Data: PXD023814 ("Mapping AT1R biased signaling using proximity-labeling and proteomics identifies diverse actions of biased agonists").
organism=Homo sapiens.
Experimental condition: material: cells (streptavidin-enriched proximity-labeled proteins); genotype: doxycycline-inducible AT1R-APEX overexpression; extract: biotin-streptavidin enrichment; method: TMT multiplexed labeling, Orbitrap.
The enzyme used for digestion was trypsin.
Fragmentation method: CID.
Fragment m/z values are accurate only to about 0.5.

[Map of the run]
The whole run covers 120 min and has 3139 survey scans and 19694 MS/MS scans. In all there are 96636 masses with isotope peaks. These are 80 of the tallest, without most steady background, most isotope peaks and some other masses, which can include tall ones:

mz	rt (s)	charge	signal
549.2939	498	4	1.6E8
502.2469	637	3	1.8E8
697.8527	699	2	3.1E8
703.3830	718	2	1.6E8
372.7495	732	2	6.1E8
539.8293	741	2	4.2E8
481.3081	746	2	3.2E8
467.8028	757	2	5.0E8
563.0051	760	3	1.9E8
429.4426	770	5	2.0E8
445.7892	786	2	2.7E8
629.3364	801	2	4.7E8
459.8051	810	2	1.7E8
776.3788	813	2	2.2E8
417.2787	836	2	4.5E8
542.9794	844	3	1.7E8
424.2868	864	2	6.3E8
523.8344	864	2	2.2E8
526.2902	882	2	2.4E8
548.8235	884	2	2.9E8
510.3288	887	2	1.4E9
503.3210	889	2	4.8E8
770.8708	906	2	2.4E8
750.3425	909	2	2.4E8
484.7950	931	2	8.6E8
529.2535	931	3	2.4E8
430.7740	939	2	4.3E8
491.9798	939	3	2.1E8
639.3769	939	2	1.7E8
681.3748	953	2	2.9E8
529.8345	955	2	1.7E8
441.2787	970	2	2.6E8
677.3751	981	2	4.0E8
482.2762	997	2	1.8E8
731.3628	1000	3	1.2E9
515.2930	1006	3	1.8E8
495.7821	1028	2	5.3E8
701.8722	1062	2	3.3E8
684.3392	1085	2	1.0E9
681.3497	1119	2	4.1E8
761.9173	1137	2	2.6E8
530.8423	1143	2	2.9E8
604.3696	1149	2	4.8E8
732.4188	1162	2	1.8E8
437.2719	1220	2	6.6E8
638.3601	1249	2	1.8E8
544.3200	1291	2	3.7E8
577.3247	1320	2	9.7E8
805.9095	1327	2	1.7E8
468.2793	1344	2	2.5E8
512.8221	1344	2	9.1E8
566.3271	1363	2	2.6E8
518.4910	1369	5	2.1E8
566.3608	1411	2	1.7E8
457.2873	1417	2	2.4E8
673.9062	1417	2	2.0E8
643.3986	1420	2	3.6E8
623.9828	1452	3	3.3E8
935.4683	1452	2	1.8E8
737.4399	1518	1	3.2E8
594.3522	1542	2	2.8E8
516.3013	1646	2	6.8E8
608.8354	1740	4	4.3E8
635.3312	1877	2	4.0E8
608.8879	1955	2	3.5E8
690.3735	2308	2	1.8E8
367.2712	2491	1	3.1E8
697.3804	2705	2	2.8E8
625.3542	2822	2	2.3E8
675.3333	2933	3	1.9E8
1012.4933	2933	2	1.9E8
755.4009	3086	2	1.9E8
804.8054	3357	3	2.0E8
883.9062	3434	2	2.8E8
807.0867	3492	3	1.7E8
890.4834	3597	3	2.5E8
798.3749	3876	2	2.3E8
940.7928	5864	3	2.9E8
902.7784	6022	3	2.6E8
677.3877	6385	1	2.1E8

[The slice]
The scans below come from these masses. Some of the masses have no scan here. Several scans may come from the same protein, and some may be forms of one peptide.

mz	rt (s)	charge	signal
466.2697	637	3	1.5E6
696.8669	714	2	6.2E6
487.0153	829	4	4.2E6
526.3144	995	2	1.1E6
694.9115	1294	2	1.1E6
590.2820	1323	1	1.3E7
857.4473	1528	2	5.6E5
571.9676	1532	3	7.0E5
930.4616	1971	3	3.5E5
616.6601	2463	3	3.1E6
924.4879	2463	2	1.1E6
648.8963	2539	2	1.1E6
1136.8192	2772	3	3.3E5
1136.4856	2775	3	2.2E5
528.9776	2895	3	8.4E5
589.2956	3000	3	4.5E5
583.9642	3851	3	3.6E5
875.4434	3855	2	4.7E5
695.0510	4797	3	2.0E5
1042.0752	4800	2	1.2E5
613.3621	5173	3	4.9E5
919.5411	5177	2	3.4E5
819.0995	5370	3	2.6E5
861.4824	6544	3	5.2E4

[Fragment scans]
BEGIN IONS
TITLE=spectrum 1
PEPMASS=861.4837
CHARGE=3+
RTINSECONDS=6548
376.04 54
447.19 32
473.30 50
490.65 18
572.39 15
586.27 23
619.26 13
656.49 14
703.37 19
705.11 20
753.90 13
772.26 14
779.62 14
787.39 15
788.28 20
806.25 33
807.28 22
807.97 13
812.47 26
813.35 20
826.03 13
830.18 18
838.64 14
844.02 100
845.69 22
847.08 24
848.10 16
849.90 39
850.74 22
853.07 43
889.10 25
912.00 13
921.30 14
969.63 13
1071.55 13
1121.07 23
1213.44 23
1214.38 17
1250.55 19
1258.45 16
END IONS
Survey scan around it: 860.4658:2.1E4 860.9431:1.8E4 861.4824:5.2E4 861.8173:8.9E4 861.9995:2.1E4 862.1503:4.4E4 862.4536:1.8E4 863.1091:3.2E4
Assignment: (tmt)-LVLEQVVTSIASVADTAEEK(tmt) plus a sodium ion in place of a proton (+21.982 Da), site not determined (40%); or anything else (60%)
Ions assigned: y1 (376.04), y4 (705.11), y5 (806.25), b5 (812.47), b10^2 (656.49), b15^2 (889.10), y5-H2O (788.28), y5 iso1 (807.28)

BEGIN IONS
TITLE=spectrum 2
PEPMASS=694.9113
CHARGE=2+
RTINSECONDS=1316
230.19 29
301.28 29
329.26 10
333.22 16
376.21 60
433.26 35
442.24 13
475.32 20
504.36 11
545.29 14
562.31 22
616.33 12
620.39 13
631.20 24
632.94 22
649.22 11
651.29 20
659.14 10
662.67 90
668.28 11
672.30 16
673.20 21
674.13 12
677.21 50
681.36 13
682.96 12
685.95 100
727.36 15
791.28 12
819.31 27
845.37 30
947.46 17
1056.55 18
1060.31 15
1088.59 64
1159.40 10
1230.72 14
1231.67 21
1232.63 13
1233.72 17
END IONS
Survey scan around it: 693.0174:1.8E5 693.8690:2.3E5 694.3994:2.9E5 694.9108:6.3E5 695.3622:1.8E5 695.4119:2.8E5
Assignment: (tmt)-APSLEGTAGK(tmt) (99%)
Ions assigned: y1 (376.21), y2 (433.26), y3 (504.36), y6 (791.28), y9 (1088.59), y9^2 (545.29), b1 (301.28), b5 (727.36), prec-H2O^2 (685.95)

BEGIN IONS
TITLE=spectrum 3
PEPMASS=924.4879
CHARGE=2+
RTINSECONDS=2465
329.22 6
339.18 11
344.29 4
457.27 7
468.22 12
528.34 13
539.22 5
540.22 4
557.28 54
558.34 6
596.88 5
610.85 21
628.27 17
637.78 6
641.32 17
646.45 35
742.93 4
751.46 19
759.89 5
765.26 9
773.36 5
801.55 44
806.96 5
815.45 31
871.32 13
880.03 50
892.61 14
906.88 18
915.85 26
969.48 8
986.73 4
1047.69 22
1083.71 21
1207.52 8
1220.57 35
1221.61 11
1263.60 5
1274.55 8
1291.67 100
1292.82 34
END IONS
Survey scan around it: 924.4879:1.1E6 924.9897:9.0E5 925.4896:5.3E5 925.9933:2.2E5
Assignment: (tmt)-NLALC(cam)PANHAPLQEA (99%)
Ions assigned: y5 (557.28), y6 (628.27), y7 (765.26), y10 (1047.69), y11 (1207.52), b1 (344.29), b2 (457.27), b3 (528.34), b4 (641.32), b5 (801.55), b7 (969.48), b8 (1083.71), b9 (1220.57), b9^2 (610.85), b10 (1291.67), b10^2 (646.45), b12^2 (751.46), b13^2 (815.45), b14^2 (880.03), y3-H2O (329.22), y5-H2O (539.22), b10-NH3 (1274.55), a5 (773.36), a10 (1263.60), y5 iso1 (558.34), b9 iso1 (1221.61), b10 iso1 (1292.82)

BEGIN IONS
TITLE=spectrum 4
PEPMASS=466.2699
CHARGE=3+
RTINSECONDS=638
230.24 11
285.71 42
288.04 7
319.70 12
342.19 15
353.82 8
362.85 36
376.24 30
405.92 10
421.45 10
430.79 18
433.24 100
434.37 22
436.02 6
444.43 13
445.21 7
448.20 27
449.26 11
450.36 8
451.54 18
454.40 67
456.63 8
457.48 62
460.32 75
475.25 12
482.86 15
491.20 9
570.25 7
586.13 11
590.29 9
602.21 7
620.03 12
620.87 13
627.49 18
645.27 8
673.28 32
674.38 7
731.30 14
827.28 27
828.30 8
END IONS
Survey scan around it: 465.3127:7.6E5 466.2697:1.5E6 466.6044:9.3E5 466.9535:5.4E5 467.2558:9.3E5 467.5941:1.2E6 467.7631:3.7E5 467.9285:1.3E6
Assignment: (tmt)-LENSPGHGK(tmt) (99%)
Ions assigned: y1 (376.24), y2 (433.24), y3 (570.25), y3^2 (285.71), y4 (627.49), y5^2 (362.85), b3 (586.13), b4 (673.28), b6 (827.28), b7^2 (482.86), y7-H2O^2 or b2-H2O (454.40), prec-H2O^3 (460.32), y2 iso1 (434.37), b4 iso1 (674.38), b6 iso1 (828.30)

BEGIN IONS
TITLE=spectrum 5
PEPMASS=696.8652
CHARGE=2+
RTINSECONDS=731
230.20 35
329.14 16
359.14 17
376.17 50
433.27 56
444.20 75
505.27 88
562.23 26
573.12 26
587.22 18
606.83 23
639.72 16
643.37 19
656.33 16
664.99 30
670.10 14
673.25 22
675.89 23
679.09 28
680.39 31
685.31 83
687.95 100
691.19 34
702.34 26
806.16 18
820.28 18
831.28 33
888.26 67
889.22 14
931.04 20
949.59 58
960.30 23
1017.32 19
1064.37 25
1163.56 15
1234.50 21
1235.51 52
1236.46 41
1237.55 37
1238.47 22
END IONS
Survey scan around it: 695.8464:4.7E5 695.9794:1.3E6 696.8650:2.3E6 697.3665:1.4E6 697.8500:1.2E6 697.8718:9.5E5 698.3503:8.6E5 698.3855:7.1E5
Assignment: (tmt)-VDEEEEGK(tmt) (99%)
Ions assigned: y1 (376.17), y2 (433.27), y3 (562.23), y4 (691.19), y5 (820.28), y7 (1064.37), b1 (329.14), b2 (444.20), b3 (573.12), b4 (702.34), b5 (831.28), b6 (960.30), b7 (1017.32), y1-NH3 (359.14), y4-H2O (673.25), prec-H2O^2 (687.95)

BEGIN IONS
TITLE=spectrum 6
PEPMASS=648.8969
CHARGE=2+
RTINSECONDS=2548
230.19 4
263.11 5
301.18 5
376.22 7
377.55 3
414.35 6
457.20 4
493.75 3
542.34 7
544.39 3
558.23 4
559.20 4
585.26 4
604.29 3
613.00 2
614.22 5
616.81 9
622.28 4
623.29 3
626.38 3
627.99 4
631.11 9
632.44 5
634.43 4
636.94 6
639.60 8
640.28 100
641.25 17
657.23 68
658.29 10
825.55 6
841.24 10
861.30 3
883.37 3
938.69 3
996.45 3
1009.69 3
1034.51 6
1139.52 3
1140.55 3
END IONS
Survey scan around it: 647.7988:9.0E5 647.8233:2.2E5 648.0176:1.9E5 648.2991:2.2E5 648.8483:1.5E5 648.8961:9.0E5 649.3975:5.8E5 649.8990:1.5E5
Assignment: (tmt)-ALQDPALALR (99%)
Ions assigned: y8 (883.37), y9 (996.45), b1 (301.18), b2 (414.35), b3 (542.34), b4 (657.23), b6 (825.55), b7 (938.69), b8 (1009.69), b4 iso1 (658.29)

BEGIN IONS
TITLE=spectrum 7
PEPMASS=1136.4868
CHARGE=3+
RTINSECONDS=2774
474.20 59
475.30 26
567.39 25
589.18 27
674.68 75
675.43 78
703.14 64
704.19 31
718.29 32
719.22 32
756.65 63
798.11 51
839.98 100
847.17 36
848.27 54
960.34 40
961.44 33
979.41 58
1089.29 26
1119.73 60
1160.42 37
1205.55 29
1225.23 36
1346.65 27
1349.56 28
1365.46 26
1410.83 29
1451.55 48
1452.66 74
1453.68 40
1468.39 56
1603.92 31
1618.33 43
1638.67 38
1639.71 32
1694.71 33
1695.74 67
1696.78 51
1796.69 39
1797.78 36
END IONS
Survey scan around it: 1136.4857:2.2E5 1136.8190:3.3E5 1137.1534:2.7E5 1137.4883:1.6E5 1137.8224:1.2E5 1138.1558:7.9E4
Assignment: (tmt)-TEQDHYETDYTTGGESC(cam)DELEEDWIR (99%)
Ions assigned: y3 (474.20), y4 (589.18), y5 (718.29), y6 (847.17), y7 (960.34), y8 (1089.29), y11 (1451.55), y14 (1694.71), y14^2 (848.27), y23^2 (1410.83), b4 (703.14), b9^2 (674.68), b15^2 (979.41), b18^2 (1160.42), a8 (1205.55), b4 iso1 (704.19)

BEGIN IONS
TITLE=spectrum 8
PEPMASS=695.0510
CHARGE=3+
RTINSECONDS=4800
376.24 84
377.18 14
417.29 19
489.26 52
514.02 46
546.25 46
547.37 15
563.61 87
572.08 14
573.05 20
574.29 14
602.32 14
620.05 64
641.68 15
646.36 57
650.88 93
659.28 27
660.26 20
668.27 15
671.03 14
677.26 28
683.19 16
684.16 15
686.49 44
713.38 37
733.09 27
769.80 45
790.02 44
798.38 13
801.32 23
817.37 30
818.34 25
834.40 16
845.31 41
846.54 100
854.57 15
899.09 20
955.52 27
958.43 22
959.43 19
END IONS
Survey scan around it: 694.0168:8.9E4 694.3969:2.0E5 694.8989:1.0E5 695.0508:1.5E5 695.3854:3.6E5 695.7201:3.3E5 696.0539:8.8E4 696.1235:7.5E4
Assignment: (tmt)-AQVTGDPGAVLWLEEIR (99%)
Ions assigned: y3 (417.29), y4 (546.25), y5 (659.28), y6 (845.31), y7 (958.43), y11^2 (641.68), b6 (801.32), b9^2 (514.02), b10^2 (563.61), b11^2 (620.05), b12^2 (713.38), b13^2 (769.80), b14^2 (834.40), b5-H2O (668.27), b8 or b16^2 (955.52), y4 iso1 (547.37)

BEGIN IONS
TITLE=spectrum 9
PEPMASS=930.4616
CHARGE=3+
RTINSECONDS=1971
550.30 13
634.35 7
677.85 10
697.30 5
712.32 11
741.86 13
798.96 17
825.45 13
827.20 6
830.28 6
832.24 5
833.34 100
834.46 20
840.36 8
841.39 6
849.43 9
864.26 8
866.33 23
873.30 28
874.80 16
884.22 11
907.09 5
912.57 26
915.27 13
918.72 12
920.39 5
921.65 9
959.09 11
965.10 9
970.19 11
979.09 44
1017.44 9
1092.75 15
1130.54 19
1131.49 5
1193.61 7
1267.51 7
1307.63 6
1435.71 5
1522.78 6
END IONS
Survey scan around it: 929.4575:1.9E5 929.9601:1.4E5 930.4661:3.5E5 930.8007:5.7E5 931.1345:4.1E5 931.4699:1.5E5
Assignment: (tmt)-TYTYDSGIHSGANTC(cam)VPSVSSK(tmt) (99%)
Ions assigned: y3 (550.30), y6 (833.34), y8 (1092.75), y9 (1193.61), y10 (1307.63), y12 (1435.71), y13 (1522.78), y14^2 (830.28), y17^2 (959.09), b5 (873.30), b7 (1017.44), b8 (1130.54), b9 (1267.51), b9^2 (634.35), b10^2 (677.85), b12^2 (741.86), b13^2 (798.96), b14^2 (849.43), b16^2 (979.09), b11-H2O^2 (697.30), b14-H2O^2 (840.36), b15-H2O^2 (920.39), b16-H2O^2 (970.19), y6 iso1 (834.46), b8 iso1 (1131.49)

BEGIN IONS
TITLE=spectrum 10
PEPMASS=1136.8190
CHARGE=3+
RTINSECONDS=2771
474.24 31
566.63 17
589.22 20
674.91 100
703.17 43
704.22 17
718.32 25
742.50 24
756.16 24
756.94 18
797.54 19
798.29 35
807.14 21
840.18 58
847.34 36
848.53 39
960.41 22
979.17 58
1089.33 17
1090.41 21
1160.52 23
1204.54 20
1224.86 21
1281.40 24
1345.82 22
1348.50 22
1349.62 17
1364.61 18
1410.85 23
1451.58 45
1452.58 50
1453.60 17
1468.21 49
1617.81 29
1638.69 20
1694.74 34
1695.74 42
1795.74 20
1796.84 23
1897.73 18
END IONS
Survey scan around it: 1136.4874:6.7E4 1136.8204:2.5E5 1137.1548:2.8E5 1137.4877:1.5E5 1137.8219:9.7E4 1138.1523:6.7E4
Assignment: (tmt)-TEQDHYETDYTTGGESC(cam)DELEEDWIR with an M+1 precursor (98%)
Ions assigned: y3 (474.24), y4 (589.22), y5 (718.32), y6 (847.34), y7 (960.41), y8 (1089.33), y9 (1204.54), y10 (1364.61), y11 (1451.58), y14 (1694.74), y15 (1795.74), y23^2 (1410.85), b4 (703.17), b7^2 (566.63), b9 (1348.50), b9^2 (674.91), b10^2 (756.16), b11^2 (807.14), b15^2 (979.17), b19^2 (1224.86), b20^2 (1281.40), b21^2 (1345.82), b12-H2O (1695.74), b4 iso1 (704.22), b9 iso1 (1349.62), y11 iso1 (1452.58), y15 iso1 (1796.84)

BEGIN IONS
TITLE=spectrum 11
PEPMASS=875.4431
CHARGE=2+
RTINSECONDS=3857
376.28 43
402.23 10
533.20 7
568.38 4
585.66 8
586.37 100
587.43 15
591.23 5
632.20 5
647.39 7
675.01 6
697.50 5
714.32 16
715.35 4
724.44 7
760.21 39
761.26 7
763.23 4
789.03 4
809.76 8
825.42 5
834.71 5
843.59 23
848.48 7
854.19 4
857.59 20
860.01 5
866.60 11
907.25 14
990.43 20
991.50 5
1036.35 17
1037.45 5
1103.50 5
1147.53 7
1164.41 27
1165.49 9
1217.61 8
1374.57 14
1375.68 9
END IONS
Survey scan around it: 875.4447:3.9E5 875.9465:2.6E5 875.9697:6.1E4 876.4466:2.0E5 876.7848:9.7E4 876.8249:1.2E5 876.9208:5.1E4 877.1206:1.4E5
Assignment: (ac)-MEVMNLM(ox)EQPIK(tmt) (99%)
Ions assigned: y1 (376.28), y3 (586.37), y4 (714.32), y5 (843.59), y6 (990.43), y7 (1103.50), y8 (1217.61), y9^2 (675.01), y10^2 (724.44), y11^2 (789.03), b3 (402.23), b4 (533.20), b5 (647.39), b6 (760.21), b7 (907.25), b8 (1036.35), b9 (1164.41), b11 (1374.57), y3-H2O (568.38), y4-NH3 (697.50), y5-H2O (825.42), b9-NH3 (1147.53), prec-H2O^2 (866.60), y3 iso1 (587.43), y4 iso1 (715.35), b6 iso1 (761.26), y6 iso1 (991.50), b8 iso1 (1037.45), b9 iso1 (1165.49), b11 iso1 (1375.68)

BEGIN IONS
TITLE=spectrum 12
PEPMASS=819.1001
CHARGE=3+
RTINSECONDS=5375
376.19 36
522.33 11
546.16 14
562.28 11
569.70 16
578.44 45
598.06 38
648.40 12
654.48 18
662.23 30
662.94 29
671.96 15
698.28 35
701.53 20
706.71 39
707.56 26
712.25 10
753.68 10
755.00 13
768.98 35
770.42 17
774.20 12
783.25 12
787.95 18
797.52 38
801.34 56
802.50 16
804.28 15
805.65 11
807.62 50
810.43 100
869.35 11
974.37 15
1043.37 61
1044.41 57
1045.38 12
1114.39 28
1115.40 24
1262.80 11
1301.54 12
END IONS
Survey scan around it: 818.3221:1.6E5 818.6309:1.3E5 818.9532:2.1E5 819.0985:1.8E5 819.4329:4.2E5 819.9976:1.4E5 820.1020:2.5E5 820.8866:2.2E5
Assignment: (tmt)-LVEGLQGQTWAPDWVEELR (90%)
Ions assigned: y4 (546.16), y8 (1043.37), y8^2 (522.33), y9 (1114.39), y11^2 (701.53), b6 (869.35), b9^2 (578.44), b11^2 (706.71), b10-H2O^2 (662.23), y9 iso1 (1115.40)

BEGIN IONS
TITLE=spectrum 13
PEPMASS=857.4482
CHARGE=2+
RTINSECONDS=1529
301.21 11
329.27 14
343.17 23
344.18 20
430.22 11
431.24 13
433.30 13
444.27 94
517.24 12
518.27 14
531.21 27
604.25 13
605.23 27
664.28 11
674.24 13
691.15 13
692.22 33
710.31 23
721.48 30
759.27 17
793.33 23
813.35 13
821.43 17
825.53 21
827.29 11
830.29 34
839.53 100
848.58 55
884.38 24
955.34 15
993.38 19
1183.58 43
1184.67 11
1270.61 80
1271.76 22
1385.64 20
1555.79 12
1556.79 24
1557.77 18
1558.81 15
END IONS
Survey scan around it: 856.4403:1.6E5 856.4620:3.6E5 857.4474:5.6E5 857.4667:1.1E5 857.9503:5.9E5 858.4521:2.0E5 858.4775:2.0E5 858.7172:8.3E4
Assignment: (tmt)-VDSPMAYSSNGK(tmt) (99%)
Ions assigned: y2 (433.30), y5 (721.48), y6 (884.38), y7 (955.34), y9 (1183.58), y10 (1270.61), y11 (1385.64), b1 (329.27), b2 (444.27), b3 (531.21), b5 (759.27), b6 (830.29), b7 (993.38), a1 (301.21), prec-H2O^2 (848.58), y9 iso1 (1184.67), y10 iso1 (1271.76)

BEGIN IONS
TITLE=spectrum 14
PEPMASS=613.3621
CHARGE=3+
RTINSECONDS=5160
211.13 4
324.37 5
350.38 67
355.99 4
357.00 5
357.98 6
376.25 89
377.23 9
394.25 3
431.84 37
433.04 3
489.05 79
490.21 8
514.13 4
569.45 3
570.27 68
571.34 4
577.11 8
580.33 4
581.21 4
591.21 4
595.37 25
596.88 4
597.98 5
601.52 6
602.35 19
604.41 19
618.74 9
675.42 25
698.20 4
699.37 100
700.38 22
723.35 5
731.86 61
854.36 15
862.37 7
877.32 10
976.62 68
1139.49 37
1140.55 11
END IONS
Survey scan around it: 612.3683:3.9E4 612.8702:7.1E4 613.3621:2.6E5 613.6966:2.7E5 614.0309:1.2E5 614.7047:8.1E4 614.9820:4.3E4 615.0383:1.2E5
Assignment: (tmt)-FLEEEVYPLLK(tmt) (99%)
Ions assigned: y1 (376.25), y3 (602.35), y4 (699.37), y4^2 (350.38), y5 (862.37), y5^2 (431.84), b5 (877.32), b6 (976.62), b7 (1139.49), b7^2 (570.27), b8^2 (618.74), a3 (591.21), b6^2 or y2 (489.05), b10^2 or y10^2 (731.86), y4 iso1 (700.38), b7 iso1 (1140.55)

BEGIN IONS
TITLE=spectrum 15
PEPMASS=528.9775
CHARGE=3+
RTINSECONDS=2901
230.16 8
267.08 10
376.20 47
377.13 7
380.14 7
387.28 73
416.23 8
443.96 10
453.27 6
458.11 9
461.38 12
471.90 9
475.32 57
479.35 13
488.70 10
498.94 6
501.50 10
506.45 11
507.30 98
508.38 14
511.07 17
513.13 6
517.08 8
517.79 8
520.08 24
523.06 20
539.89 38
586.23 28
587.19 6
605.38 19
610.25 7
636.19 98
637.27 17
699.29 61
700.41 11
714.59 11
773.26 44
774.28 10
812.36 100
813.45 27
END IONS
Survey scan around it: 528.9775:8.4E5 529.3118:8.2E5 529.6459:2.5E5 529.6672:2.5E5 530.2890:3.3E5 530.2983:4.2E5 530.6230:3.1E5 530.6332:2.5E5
Assignment: (tmt)-ELNILHEMK(tmt) (99%)
Ions assigned: y1 (376.20), y2 (507.30), y3 (636.19), y4 (773.26), y4^2 (387.28), y5^2 (443.96), b3 (586.23), b4 (699.29), b5 (812.36), b6^2 (475.32), b7^2 (539.89), b8^2 (605.38), prec-H2O^3 (523.06), y1 iso1 (377.13), y2 iso1 (508.38), b3 iso1 (587.19), y3 iso1 (637.27), b4 iso1 (700.41), y4 iso1 (774.28), b5 iso1 (813.45)

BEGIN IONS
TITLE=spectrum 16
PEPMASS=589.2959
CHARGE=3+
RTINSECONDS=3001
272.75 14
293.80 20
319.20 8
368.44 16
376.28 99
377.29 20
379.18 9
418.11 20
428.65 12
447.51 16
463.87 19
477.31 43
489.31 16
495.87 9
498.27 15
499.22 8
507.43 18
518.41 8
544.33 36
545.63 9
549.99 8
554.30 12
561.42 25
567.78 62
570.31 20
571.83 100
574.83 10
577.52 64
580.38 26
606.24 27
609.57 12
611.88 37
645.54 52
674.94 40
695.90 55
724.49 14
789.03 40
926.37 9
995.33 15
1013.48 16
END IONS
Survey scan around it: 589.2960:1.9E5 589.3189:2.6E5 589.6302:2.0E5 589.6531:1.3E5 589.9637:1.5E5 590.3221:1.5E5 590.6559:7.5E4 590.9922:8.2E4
Against scan 11, the neutral mass is about 15.99 Da heavier. The peaks in common include scan 11's y1, y9^2, y10^2 and y11^2. Shifted by that mass: scan 11's b3 to 418.11.
Assignment: (ac)-M(ox)EVMNLM(ox)EQPIK(tmt) (70%); or (ac)-M(ox)EVM(ox)NLMEQPIK(tmt) (25%)
Localization is not certain.
Ions assigned for the leading candidate: y1 (376.28), y2 (489.31), y3^2 (293.80), y6^2 (495.87), y8^2 (609.57), y9^2 (674.94), y10^2 (724.49), y11^2 (789.03), b2 (319.20), b3 (418.11), b11^2 (695.90), y1 iso1 (377.29)

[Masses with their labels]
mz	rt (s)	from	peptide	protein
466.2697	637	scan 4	(tmt)-LENSPGHGK(tmt)	AMOTL1
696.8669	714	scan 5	(tmt)-VDEEEEGK(tmt)	PPP1R12A
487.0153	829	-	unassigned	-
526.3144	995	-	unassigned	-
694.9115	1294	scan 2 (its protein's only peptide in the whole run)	(tmt)-APSLEGTAGK(tmt)	DLGAP4 (rests on one peptide)
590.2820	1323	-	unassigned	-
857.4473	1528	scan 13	(tmt)-VDSPMAYSSNGK(tmt)	OCLN
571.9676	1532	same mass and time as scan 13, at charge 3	(tmt)-VDSPMAYSSNGK(tmt)	OCLN
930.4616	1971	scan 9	(tmt)-TYTYDSGIHSGANTC(cam)VPSVSSK(tmt)	JUP
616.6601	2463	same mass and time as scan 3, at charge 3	(tmt)-NLALC(cam)PANHAPLQEA	JUP
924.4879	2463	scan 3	(tmt)-NLALC(cam)PANHAPLQEA	JUP
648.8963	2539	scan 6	(tmt)-ALQDPALALR	IQGAP3
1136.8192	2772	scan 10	(tmt)-TEQDHYETDYTTGGESC(cam)DELEEDWIR with an M+1 precursor	OCLN
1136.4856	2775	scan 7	(tmt)-TEQDHYETDYTTGGESC(cam)DELEEDWIR	OCLN
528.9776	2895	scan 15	(tmt)-ELNILHEMK(tmt)	ITGA4
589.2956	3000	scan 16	(ac)-M(ox)EVMNLM(ox)EQPIK(tmt) (site uncertain)	JUP
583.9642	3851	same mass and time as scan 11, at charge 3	(ac)-MEVMNLM(ox)EQPIK(tmt)	JUP
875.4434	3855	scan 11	(ac)-MEVMNLM(ox)EQPIK(tmt)	JUP
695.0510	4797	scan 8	(tmt)-AQVTGDPGAVLWLEEIR	IQGAP3
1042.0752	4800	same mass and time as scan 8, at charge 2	(tmt)-AQVTGDPGAVLWLEEIR	IQGAP3
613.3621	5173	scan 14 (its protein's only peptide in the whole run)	(tmt)-FLEEEVYPLLK(tmt)	ADSL (rests on one peptide)
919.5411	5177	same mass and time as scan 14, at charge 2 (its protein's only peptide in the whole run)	(tmt)-FLEEEVYPLLK(tmt)	ADSL (rests on one peptide)
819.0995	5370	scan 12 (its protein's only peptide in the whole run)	(tmt)-LVEGLQGQTWAPDWVEELR	ILVBL (rests on one peptide)
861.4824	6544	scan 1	(tmt)-LVLEQVVTSIASVADTAEEK(tmt) + a sodium ion in place of a proton (+21.982 Da) (site open) (only a guess)	IPO5, if the peptide is right

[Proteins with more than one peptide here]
- Scans 3, 9, 11 and 16: 3 peptides of Junction plakoglobin (JUP, P14923). These scans cover residues 1-12, 19-40 and 507-521 of its 745 residues.
- Scans 6 and 8: 2 peptides of Ras GTPase-activating-like protein IQGAP3 (IQGAP3, Q86VI3). These scans cover residues 315-324 and 577-593 of its 1631 residues.
- Scans 7, 10 and 13: 2 peptides of Occludin (OCLN, Q16625). These scans cover residues 319-330 and 393-418 of its 522 residues.